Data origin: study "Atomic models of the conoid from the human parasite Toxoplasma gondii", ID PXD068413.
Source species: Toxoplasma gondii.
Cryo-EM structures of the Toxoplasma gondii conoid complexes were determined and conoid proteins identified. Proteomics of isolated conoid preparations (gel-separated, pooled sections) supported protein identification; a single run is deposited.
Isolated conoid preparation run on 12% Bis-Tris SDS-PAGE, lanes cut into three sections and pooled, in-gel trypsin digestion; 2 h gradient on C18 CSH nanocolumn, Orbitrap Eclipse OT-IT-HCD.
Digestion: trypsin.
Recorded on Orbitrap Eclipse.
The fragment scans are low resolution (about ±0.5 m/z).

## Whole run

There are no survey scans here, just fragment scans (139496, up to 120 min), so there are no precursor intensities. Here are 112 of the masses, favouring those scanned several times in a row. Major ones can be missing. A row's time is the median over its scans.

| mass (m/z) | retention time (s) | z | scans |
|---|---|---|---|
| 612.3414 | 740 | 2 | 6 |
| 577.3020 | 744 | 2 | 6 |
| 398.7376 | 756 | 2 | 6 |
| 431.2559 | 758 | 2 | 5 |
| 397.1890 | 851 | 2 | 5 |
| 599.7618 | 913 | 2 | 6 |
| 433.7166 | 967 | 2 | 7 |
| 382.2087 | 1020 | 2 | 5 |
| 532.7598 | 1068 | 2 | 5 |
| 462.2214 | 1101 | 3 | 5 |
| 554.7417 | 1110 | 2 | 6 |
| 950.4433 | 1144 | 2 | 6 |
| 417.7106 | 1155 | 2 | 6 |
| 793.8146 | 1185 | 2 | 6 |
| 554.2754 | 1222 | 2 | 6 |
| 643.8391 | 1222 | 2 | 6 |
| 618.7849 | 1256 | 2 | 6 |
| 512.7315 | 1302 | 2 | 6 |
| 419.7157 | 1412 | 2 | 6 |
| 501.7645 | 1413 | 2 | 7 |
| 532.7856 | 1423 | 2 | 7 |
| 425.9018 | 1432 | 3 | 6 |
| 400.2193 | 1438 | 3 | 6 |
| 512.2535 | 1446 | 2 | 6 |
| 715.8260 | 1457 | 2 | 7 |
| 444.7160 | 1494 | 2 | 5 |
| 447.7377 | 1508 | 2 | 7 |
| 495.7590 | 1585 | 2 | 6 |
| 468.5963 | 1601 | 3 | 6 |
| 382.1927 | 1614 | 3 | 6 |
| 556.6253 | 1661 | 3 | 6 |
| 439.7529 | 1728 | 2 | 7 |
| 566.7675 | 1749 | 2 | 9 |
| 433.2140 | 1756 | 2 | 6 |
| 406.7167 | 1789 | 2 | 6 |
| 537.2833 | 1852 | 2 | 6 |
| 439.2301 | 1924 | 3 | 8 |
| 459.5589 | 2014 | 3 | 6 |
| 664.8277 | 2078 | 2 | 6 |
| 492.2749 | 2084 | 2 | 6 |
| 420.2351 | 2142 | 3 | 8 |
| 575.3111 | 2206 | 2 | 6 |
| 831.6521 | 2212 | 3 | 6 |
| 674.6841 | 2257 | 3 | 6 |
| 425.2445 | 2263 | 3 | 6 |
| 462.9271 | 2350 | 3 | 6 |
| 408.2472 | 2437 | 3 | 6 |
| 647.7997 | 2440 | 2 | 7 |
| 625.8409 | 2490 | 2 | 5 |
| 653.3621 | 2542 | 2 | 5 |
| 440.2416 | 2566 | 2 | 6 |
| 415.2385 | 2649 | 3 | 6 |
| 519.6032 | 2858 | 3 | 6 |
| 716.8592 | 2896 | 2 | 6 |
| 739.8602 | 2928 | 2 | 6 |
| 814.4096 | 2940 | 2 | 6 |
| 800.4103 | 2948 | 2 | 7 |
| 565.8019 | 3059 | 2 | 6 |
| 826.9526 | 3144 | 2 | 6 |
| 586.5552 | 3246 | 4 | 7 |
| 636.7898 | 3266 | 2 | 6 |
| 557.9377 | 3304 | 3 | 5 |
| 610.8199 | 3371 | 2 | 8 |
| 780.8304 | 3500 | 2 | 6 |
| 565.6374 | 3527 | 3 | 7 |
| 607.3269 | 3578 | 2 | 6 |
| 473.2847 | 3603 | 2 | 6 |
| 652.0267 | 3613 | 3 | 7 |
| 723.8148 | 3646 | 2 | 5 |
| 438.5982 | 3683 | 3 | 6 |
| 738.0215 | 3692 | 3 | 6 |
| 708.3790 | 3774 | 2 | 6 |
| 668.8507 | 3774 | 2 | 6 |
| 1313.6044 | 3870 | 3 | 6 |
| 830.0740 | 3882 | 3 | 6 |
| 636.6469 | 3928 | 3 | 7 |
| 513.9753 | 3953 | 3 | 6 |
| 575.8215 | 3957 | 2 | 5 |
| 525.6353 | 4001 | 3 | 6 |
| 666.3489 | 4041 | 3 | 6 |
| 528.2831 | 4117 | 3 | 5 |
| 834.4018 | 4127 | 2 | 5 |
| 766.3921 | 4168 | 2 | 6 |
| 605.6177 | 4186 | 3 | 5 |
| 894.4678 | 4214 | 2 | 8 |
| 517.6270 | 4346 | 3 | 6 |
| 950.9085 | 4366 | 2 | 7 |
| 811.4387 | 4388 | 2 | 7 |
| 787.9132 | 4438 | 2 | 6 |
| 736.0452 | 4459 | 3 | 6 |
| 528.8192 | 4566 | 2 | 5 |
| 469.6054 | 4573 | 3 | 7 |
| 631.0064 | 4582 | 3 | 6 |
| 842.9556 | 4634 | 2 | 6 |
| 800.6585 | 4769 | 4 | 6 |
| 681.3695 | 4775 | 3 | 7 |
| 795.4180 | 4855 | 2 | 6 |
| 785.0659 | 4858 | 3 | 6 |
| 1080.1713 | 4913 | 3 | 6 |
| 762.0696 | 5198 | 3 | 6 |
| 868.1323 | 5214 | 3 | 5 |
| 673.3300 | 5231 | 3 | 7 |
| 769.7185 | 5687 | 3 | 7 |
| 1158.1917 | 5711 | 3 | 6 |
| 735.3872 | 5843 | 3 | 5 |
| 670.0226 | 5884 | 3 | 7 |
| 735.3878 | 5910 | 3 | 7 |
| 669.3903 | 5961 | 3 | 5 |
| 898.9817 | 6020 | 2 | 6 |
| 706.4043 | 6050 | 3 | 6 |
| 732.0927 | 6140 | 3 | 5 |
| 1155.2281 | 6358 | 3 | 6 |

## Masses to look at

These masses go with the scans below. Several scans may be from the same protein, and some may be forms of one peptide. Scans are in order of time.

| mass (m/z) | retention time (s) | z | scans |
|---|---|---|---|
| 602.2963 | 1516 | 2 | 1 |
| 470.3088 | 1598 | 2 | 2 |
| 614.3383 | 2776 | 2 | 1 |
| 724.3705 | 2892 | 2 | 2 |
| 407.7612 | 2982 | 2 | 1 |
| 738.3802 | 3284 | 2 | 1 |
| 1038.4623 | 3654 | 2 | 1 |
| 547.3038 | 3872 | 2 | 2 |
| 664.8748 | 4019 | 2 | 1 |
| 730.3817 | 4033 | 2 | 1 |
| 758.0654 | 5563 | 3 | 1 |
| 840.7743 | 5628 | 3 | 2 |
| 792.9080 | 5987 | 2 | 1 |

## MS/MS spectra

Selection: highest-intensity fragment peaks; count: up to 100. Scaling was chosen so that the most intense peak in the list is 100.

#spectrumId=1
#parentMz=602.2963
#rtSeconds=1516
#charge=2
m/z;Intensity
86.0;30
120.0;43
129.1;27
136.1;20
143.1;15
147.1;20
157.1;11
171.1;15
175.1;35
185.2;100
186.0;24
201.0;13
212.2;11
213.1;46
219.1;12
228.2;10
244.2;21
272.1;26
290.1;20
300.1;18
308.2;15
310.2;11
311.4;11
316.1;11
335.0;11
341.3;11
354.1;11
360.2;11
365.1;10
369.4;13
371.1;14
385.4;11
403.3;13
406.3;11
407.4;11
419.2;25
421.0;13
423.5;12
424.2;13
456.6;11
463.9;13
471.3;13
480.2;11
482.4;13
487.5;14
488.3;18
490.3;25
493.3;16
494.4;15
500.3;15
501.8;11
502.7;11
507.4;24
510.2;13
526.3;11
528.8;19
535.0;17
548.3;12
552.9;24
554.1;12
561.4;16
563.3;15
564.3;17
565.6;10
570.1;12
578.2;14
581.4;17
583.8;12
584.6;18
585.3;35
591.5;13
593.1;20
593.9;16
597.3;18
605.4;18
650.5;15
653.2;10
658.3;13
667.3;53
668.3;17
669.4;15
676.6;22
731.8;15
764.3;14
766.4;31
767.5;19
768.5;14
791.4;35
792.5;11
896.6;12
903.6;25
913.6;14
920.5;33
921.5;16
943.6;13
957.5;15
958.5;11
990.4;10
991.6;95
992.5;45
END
Peak annotations: [(175.1, "y1"), (403.3, "y3"), (490.3, "y4"), (605.4, "y5"), (791.4, "y7"), (920.5, "y8"), (991.6, "y9"), (213.1, "b2"), (510.2, "b5-H2O"), (581.4, "b6-H2O"), (185.2, "a2"), (385.4, "a4 or y3-H2O"), (86.0, "imm L/I"), (792.5, "y7 M+1"), (921.5, "y8 M+1"), (992.5, "y9 M+1")]
Assignment: VLAEDADSVER
Estimated confidence: high
Protein: Phosphoglycerate mutase family protein (TGME49_316200, A0A125YTG3)

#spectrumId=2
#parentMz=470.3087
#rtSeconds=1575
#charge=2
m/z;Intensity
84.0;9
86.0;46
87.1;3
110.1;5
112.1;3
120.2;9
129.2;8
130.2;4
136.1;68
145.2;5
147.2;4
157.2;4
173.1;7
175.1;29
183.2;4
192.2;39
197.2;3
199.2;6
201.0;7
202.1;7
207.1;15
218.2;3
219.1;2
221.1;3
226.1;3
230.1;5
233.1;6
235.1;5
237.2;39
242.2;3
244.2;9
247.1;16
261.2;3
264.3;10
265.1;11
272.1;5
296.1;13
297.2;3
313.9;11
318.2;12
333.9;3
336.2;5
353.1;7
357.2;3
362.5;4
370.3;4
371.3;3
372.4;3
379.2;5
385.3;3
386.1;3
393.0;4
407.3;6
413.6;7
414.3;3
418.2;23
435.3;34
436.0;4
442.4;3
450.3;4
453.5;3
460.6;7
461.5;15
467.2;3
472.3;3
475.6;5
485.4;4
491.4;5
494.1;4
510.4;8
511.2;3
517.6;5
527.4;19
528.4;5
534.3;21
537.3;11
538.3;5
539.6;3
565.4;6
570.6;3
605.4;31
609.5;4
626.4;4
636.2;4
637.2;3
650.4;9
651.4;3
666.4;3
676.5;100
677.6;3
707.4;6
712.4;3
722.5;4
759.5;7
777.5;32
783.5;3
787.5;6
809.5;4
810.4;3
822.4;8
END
Peak annotations: [(175.1, "y1"), (527.4, "y4"), (264.3, "y4²⁺"), (626.4, "y5"), (313.9, "y5²⁺"), (201.0, "b2"), (510.4, "b5"), (183.2, "b2-H2O"), (296.1, "b3-H2O"), (173.1, "a2"), (461.5, "parent-H2O²⁺"), (511.2, "b5 M+1"), (528.4, "y4 M+1")]
Assignment: LSLVPVRR
Estimated confidence: low
Close rivals: LSIVPVRR [low]
The I/L forms fit the peaks equally well.

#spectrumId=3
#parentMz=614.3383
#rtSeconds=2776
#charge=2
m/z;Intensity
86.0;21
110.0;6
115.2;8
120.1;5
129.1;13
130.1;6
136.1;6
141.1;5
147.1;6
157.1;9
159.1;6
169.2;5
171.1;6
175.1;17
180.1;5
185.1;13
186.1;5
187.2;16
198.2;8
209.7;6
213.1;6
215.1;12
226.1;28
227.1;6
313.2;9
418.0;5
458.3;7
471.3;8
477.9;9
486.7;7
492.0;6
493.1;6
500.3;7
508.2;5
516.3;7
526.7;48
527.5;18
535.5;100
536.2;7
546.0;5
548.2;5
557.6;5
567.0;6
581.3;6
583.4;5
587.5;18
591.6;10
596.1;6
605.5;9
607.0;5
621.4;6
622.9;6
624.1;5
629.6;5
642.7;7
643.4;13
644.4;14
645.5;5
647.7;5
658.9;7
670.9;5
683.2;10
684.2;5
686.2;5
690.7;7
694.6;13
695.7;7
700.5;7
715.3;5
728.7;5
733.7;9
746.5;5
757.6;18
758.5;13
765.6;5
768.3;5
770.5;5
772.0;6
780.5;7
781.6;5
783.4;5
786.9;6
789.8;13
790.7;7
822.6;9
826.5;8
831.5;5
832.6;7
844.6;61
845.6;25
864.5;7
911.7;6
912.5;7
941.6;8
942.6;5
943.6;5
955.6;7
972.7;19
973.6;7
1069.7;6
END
Peak annotations: [(175.1, "y1"), (587.5, "y5"), (700.5, "y6"), (757.6, "y7"), (844.6, "y8"), (972.7, "y9"), (1069.7, "y10"), (535.5, "y10²⁺"), (159.1, "b2"), (471.3, "b5"), (770.5, "b8"), (157.1, "y1-H2O"), (955.6, "y9-NH3"), (477.9, "y9-H2O²⁺"), (526.7, "y10-H2O²⁺"), (141.1, "b2-H2O"), (500.3, "a6"), (912.5, "a10"), (605.5, "parent-H2O²⁺"), (845.6, "y8 M+1"), (973.6, "y9 M+1")]
Assignment: ASPQSGLEVALR
Estimated confidence: high
Protein: GTPase (TGME49_204350, S8GN97)

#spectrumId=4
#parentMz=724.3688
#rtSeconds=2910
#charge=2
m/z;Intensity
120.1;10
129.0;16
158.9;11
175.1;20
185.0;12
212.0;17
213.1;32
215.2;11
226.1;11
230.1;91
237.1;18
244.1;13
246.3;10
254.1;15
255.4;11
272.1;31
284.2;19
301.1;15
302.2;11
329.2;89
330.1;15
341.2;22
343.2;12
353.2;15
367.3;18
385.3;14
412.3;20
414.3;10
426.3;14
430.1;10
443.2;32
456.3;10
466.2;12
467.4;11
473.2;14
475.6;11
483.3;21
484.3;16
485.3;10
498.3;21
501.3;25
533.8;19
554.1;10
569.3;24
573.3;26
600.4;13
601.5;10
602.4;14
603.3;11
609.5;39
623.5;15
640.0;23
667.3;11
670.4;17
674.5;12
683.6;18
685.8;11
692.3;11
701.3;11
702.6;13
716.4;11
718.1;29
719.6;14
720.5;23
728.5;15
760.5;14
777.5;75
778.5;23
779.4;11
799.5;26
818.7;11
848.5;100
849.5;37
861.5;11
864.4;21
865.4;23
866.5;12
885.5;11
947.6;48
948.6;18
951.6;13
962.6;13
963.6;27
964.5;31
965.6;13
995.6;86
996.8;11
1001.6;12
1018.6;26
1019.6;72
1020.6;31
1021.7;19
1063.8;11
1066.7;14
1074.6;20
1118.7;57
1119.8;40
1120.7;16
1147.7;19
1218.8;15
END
Peak annotations: [(175.1, "y1"), (246.3, "y2"), (573.3, "y6"), (720.5, "y7"), (777.5, "y8"), (848.5, "y9"), (947.6, "y10"), (1018.6, "y11"), (1147.7, "y12"), (1218.8, "y13"), (230.1, "b3"), (301.1, "b4"), (501.3, "b6"), (600.4, "b7"), (728.5, "b9"), (760.5, "y8-NH3"), (412.3, "b5-H2O"), (483.3, "b6-H2O"), (120.1, "imm F"), (778.5, "y8 M+1"), (849.5, "y9 M+1"), (948.6, "y10 M+1")]
Assignment: ASAAEAVAGFGAQAAR
Estimated confidence: high
Protein: GTPase (TGME49_204350, S8GN97)

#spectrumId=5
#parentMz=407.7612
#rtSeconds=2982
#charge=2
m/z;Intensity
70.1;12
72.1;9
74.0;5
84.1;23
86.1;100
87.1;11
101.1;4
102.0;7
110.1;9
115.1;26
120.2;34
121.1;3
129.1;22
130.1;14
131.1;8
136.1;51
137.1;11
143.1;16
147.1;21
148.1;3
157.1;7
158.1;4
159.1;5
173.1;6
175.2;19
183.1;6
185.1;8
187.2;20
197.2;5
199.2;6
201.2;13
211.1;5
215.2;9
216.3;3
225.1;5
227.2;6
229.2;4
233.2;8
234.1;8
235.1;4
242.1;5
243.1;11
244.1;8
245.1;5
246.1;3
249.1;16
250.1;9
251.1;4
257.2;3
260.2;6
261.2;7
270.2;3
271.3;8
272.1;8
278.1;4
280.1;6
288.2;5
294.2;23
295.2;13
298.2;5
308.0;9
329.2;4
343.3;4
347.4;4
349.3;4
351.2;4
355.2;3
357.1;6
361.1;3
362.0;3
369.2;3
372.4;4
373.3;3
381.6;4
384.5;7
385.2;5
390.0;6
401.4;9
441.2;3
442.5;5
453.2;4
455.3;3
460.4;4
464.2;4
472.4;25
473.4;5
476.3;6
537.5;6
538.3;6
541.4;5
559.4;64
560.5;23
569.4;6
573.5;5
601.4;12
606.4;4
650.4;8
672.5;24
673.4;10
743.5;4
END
Peak annotations: [(175.2, "y1"), (288.2, "y2"), (401.4, "y3"), (472.4, "y4"), (559.4, "y5"), (672.5, "y6"), (743.5, "y7"), (143.1, "b2"), (343.3, "b4"), (157.1, "y1-H2O"), (455.3, "y4-NH3"), (541.4, "y5-H2O"), (115.1, "a2"), (86.1, "imm L/I"), (473.4, "y4 M+1"), (560.5, "y5 M+1"), (673.4, "y6 M+1")]
Assignment: AALSALLR
Estimated confidence: high
Protein: GTPase (TGME49_204350, S8GN97)

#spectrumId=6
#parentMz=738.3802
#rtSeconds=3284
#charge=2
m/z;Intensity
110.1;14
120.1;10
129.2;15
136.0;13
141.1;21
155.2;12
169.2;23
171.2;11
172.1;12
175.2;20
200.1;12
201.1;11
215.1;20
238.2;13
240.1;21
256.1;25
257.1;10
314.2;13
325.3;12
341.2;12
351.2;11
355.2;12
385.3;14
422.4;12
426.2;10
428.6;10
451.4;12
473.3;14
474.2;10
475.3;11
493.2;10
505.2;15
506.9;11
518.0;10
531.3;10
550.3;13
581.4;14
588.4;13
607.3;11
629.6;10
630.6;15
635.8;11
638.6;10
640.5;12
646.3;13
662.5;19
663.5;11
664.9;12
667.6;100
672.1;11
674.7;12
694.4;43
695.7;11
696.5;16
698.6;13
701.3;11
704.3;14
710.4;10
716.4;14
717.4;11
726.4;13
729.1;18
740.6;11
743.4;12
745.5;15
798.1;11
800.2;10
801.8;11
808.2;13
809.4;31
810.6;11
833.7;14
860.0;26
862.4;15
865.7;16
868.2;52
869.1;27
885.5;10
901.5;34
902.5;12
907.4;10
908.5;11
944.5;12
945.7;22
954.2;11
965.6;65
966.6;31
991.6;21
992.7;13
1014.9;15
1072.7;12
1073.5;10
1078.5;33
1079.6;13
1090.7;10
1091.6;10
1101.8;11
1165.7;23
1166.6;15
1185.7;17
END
Peak annotations: [(175.2, "y1"), (607.3, "y5"), (694.4, "y6"), (809.4, "y7"), (908.5, "y8"), (965.6, "y9"), (1078.5, "y10"), (1165.7, "y11"), (240.1, "b3"), (493.2, "b6-H2O"), (550.3, "b7-H2O"), (667.6, "y13²⁺ or b8"), (966.6, "y9 M+1"), (1079.6, "y10 M+1"), (1166.6, "y11 M+1")]
Assignment: AAPASLGVDSLTM[Oxidation]AR
Estimated confidence: high
Protein: GTPase (TGME49_204350, S8GN97)

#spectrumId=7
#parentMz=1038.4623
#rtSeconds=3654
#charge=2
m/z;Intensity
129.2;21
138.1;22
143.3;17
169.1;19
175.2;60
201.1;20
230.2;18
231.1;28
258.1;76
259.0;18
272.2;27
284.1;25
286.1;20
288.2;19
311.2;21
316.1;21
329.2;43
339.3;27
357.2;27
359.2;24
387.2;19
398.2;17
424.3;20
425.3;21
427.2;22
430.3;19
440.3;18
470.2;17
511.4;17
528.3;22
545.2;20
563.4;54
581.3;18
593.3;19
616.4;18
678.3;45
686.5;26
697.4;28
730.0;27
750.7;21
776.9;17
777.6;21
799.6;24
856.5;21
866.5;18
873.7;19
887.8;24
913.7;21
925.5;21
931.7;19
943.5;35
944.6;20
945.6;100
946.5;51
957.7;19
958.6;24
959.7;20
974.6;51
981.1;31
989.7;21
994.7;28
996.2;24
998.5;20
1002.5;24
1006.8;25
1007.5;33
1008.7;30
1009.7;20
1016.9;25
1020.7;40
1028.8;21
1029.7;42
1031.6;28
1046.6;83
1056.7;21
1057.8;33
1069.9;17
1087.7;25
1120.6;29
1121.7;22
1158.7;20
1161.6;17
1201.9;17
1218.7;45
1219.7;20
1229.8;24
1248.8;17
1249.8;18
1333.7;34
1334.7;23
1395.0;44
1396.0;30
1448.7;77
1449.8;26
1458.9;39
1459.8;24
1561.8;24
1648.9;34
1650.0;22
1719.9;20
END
Peak annotations: [(175.2, "y1"), (563.4, "y4"), (678.3, "y5"), (945.6, "y8"), (1046.6, "y9"), (1161.6, "y10"), (581.3, "y10²⁺"), (1218.7, "y11"), (1333.7, "y12"), (1448.7, "y13"), (1561.8, "y14"), (1648.9, "y15"), (1719.9, "y16"), (258.1, "b3"), (357.2, "b4"), (169.1, "b2-H2O"), (339.3, "b4-H2O"), (230.2, "a3"), (1029.7, "parent-H2O²⁺"), (946.5, "y8 M+1"), (1219.7, "y11 M+1"), (1334.7, "y12 M+1"), (1449.8, "y13 M+1"), (1650.0, "y15 M+1")]
Assignment: ADAVASLDDGDTPAVDC[Carbamidomethyl]VER
Estimated confidence: high
Protein: GTPase (TGME49_204350, S8GN97)

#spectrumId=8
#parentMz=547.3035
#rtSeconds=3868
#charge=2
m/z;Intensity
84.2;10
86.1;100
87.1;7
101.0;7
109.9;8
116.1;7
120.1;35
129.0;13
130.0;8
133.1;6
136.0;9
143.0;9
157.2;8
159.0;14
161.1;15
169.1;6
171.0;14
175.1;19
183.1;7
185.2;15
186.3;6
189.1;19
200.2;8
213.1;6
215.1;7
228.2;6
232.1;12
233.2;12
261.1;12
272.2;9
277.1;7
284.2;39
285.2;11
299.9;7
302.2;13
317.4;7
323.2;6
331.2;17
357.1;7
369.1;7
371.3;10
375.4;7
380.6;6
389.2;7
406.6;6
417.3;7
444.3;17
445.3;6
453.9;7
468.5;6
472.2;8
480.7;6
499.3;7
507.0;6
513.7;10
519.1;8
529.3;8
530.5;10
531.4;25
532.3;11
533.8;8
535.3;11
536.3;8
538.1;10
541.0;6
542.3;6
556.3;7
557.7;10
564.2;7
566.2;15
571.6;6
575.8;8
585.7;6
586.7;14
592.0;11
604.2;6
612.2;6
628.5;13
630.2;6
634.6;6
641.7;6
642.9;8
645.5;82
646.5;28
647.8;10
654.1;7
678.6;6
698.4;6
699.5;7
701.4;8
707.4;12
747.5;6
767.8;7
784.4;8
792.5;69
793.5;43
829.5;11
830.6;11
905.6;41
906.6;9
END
Peak annotations: [(175.1, "y1"), (232.1, "y2"), (331.2, "y3"), (444.3, "y4"), (531.4, "y5"), (645.5, "y6"), (323.2, "y6²⁺"), (792.5, "y7"), (905.6, "y8"), (189.1, "b2"), (302.2, "b3"), (157.2, "y1-H2O"), (215.1, "y2-NH3"), (171.0, "b2-H2O"), (284.2, "b3-H2O"), (161.1, "a2"), (535.3, "a5"), (86.1, "imm L/I"), (120.1, "imm F"), (445.3, "y4 M+1"), (532.3, "y5 M+1"), (646.5, "y6 M+1"), (793.5, "y7 M+1"), (906.6, "y8 M+1")]
Assignment: STLFNSLVGR
Estimated confidence: high
Protein: GTPase (TGME49_204350, S8GN97)

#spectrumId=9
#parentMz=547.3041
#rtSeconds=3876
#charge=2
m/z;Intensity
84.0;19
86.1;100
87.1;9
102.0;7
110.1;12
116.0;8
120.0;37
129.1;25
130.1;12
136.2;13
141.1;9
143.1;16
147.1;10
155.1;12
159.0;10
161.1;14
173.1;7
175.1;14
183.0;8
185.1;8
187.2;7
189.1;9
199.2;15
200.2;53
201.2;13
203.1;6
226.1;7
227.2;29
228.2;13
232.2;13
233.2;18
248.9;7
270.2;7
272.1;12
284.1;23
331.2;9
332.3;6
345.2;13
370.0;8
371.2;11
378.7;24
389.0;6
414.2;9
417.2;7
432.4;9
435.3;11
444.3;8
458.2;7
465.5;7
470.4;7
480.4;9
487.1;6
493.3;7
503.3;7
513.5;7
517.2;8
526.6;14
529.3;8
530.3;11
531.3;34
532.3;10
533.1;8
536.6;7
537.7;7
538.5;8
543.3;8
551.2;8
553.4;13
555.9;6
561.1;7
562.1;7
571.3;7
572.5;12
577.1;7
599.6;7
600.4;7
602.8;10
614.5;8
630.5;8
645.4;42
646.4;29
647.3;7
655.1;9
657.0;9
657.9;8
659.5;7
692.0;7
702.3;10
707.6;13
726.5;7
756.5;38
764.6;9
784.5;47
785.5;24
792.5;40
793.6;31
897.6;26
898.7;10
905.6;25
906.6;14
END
The same precursor as scan 8 and at about the same time. Recurring here: that scan's y1, y2, y3, y4, y5, y6, y7 and y8.
Peak annotations: [(175.1, "y1"), (232.2, "y2"), (331.2, "y3"), (444.3, "y4"), (531.3, "y5"), (645.4, "y6"), (792.5, "y7"), (905.6, "y8"), (189.1, "b2"), (513.5, "y5-H2O"), (284.1, "b3-H2O"), (161.1, "a2"), (538.5, "parent-H2O²⁺"), (86.1, "imm L/I"), (120.0, "imm F"), (532.3, "y5 M+1"), (906.6, "y8 M+1")]
Assignment: STLFNSLVGR
Estimated confidence: high
Protein: GTPase (TGME49_204350, S8GN97)

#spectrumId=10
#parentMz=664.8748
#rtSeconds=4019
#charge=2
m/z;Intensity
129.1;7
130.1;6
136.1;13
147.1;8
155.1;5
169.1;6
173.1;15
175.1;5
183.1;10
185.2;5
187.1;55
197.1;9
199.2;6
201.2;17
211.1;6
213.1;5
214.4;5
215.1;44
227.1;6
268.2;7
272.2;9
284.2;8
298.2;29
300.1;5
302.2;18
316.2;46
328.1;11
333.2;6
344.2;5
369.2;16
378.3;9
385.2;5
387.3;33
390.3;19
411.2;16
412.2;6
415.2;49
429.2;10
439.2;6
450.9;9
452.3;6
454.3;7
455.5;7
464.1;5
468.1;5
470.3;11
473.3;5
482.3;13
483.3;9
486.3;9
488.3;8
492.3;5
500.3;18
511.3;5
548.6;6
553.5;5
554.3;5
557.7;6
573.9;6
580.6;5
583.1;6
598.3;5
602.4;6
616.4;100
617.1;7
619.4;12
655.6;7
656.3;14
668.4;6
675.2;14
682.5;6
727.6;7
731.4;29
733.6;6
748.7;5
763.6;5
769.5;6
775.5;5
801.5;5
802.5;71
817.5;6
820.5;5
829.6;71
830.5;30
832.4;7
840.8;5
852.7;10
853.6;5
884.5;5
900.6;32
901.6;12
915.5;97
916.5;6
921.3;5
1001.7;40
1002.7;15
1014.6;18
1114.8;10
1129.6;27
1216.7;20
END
Peak annotations: [(147.1, "y1"), (378.3, "y4"), (619.4, "y6"), (829.6, "y8"), (415.2, "y8²⁺"), (900.6, "y9"), (450.9, "y9²⁺"), (1001.7, "y10"), (1114.8, "y11"), (215.1, "b2"), (328.1, "b3"), (429.2, "b4"), (500.3, "b5"), (129.1, "y1-H2O"), (473.3, "y5-H2O"), (602.4, "y6-NH3"), (197.1, "b2-H2O"), (482.3, "b5-H2O"), (820.5, "b8-H2O"), (187.1, "a2"), (682.5, "a7"), (830.5, "y8 M+1"), (901.6, "y9 M+1"), (1002.7, "y10 M+1")]
Assignment: DVLTAPIQLSGSK
Estimated confidence: high
Protein: GTPase (TGME49_204350, S8GN97)

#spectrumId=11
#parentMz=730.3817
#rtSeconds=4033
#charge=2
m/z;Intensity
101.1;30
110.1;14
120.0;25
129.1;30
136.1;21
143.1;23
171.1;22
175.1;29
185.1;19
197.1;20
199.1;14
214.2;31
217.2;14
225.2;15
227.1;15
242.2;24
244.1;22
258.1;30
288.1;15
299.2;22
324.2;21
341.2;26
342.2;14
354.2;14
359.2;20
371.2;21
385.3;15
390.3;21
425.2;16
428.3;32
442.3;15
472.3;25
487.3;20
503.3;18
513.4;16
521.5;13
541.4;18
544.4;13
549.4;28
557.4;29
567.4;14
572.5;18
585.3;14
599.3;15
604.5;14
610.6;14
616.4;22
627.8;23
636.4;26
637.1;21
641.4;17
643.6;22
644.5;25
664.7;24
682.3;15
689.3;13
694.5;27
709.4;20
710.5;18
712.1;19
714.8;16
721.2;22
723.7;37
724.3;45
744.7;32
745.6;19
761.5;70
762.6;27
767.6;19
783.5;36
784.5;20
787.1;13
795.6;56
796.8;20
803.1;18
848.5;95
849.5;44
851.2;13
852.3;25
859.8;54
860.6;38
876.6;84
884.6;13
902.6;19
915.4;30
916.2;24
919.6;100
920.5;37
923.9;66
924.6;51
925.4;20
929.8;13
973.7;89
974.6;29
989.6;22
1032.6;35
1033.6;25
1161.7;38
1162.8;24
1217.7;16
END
Peak annotations: [(175.1, "y1"), (549.4, "y4"), (761.5, "y6"), (848.5, "y7"), (919.6, "y8"), (1032.6, "y9"), (1161.7, "y10"), (171.1, "b2"), (299.2, "b3"), (428.3, "b4"), (541.4, "b5"), (513.4, "a5"), (120.0, "imm F"), (762.6, "y6 M+1"), (849.5, "y7 M+1"), (920.5, "y8 M+1"), (1033.6, "y9 M+1"), (1162.8, "y10 M+1")]
Assignment: AVQELASPDNFLR
Estimated confidence: high
Protein: GTPase (TGME49_204350, S8GN97)

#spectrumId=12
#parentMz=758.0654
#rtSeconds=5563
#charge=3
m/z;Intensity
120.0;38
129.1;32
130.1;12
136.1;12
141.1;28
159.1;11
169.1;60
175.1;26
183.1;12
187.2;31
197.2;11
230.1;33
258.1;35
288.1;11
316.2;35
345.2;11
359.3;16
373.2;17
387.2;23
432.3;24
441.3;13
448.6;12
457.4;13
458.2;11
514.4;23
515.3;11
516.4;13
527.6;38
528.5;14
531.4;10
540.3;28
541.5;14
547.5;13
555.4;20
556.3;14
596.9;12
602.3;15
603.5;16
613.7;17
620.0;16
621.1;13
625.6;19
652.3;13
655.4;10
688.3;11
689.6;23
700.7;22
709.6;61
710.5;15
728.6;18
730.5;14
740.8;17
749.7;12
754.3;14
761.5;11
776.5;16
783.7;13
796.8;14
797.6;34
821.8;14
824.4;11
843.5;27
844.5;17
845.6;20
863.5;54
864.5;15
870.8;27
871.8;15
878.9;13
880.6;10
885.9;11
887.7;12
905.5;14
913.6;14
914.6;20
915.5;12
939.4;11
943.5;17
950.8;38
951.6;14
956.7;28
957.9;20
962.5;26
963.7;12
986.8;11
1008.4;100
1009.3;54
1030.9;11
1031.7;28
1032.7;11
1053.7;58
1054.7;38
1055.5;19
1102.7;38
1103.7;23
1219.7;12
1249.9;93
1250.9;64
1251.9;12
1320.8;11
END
Peak annotations: [(175.1, "y1"), (288.1, "y2"), (514.4, "y4"), (728.6, "y6"), (843.5, "y7"), (956.7, "y8"), (1053.7, "y9"), (527.6, "y9²⁺"), (1249.9, "y11"), (625.6, "y11²⁺"), (689.6, "y12²⁺"), (870.8, "y16²⁺"), (950.8, "y17²⁺"), (1008.4, "y18²⁺"), (258.1, "b2"), (373.2, "b3"), (187.2, "b3²⁺"), (824.4, "b7"), (230.1, "a2"), (345.2, "a3"), (652.3, "a5"), (120.0, "imm F"), (159.1, "imm W"), (515.3, "y4 M+1"), (844.5, "y7 M+1"), (957.9, "y8 M+1"), (1054.7, "y9 M+1"), (1250.9, "y11 M+1")]
Assignment: AWDC[Carbamidomethyl]FSGAKPVPLDDVILLR
Estimated confidence: high
Protein: GTPase (TGME49_204350, S8GN97)

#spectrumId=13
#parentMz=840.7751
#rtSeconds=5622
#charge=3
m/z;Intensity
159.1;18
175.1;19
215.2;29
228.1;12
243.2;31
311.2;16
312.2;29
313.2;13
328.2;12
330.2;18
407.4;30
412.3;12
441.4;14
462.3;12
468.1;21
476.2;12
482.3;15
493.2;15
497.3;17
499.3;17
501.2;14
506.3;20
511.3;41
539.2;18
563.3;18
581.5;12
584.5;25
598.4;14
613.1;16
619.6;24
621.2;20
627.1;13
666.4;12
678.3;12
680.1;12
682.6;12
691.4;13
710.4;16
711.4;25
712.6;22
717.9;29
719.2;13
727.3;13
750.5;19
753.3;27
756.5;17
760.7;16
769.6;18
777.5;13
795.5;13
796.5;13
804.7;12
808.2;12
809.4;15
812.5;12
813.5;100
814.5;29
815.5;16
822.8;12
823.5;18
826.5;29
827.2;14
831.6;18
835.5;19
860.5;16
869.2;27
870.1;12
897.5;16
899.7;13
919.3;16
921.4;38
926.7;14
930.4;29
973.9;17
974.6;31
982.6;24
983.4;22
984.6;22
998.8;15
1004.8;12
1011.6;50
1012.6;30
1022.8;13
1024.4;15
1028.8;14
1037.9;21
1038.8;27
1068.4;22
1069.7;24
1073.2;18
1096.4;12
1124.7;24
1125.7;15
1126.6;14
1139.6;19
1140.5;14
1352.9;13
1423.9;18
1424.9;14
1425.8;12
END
Peak annotations: [(175.1, "y1"), (312.2, "y2"), (511.3, "y4"), (711.4, "y6"), (826.5, "y7"), (897.5, "y8"), (1011.6, "y9"), (1124.7, "y10"), (619.6, "y11²⁺"), (804.7, "y15²⁺"), (869.2, "y16²⁺"), (982.6, "y18²⁺"), (1139.6, "y21²⁺"), (243.2, "b2"), (330.2, "b3"), (812.5, "b15²⁺"), (215.2, "a2"), (756.5, "a7"), (1069.7, "a10"), (1012.6, "y9 M+1"), (1125.7, "y10 M+1")]
Assignment: IESVQQVEALADLLNADTVAQHR
Estimated confidence: high
Protein: GTPase (TGME49_204350, S8GN97)

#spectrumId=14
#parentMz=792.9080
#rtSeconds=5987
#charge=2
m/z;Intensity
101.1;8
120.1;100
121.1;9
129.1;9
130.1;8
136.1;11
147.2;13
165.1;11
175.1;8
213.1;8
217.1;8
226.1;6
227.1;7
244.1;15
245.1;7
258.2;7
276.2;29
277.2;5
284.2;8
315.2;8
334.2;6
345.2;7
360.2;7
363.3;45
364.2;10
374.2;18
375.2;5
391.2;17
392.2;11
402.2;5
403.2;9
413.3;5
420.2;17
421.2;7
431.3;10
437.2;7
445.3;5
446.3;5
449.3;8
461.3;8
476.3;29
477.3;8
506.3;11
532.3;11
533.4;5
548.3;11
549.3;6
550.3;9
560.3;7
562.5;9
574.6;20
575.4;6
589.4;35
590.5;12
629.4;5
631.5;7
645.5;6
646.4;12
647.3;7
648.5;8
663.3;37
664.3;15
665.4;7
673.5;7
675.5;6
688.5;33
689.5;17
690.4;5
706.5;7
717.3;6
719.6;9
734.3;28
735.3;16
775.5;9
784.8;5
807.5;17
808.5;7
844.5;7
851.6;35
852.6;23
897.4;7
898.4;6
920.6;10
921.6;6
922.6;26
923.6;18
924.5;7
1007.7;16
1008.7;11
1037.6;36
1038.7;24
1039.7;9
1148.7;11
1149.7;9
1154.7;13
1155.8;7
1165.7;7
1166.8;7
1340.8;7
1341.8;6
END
Peak annotations: [(175.1, "y1"), (506.3, "y4"), (706.5, "y6"), (807.5, "y7"), (920.6, "y8"), (1007.7, "y9"), (1154.7, "y10"), (1340.8, "y12"), (719.6, "y13²⁺"), (360.2, "b3"), (431.3, "b4"), (391.2, "y3-H2O"), (688.5, "y6-H2O"), (227.1, "b2-H2O"), (413.3, "b4-H2O"), (560.3, "b5-H2O"), (217.1, "a2"), (403.2, "a4"), (550.3, "a5"), (689.5, "y6-H2O M+1"), (808.5, "y7 M+1"), (921.6, "y8 M+1"), (1008.7, "y9 M+1"), (1155.8, "y10 M+1"), (1341.8, "y12 M+1")]
Assignment: FPDAFSLTSLPFSR
Estimated confidence: high
Protein: Phosphoglycerate mutase family protein (TGME49_316200, A0A125YTG3)

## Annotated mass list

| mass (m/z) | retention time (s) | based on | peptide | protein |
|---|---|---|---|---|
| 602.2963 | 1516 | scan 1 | VLAEDADSVER | Phosphoglycerate mutase family protein (A0A125YTG3) |
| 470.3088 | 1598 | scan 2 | LSLVPVRR (I or L uncertain) | - |
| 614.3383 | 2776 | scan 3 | ASPQSGLEVALR | GTPase (S8GN97) |
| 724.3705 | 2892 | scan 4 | ASAAEAVAGFGAQAAR | GTPase (S8GN97) |
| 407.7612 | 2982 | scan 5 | AALSALLR | GTPase (S8GN97) |
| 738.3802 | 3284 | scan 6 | AAPASLGVDSLTM[Oxidation]AR | GTPase (S8GN97) |
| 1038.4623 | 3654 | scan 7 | ADAVASLDDGDTPAVDC[Carbamidomethyl]VER | GTPase (S8GN97) |
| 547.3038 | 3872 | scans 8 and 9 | STLFNSLVGR | GTPase (S8GN97) |
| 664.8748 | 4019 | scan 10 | DVLTAPIQLSGSK | GTPase (S8GN97) |
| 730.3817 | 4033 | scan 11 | AVQELASPDNFLR | GTPase (S8GN97) |
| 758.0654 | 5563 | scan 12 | AWDC[Carbamidomethyl]FSGAKPVPLDDVILLR | GTPase (S8GN97) |
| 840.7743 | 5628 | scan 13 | IESVQQVEALADLLNADTVAQHR | GTPase (S8GN97) |
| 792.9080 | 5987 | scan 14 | FPDAFSLTSLPFSR | Phosphoglycerate mutase family protein (A0A125YTG3) |

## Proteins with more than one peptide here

- Scans 1 and 14: 2 peptides of Phosphoglycerate mutase family protein (TGME49_316200, A0A125YTG3). These scans cover residues 171-181 and 415-428 of its 559 residues.
- Scans 3, 4, 5, 6, 7, 8, 9, 10, 11, 12 and 13: 10 peptides of GTPase (TGME49_204350, S8GN97). These scans cover residues 482-501, 523-530, 607-618, 733-755, 853-862, 876-888, 911-926, 964-983, 1083-1097 and 1204-1216 of its 1352 residues.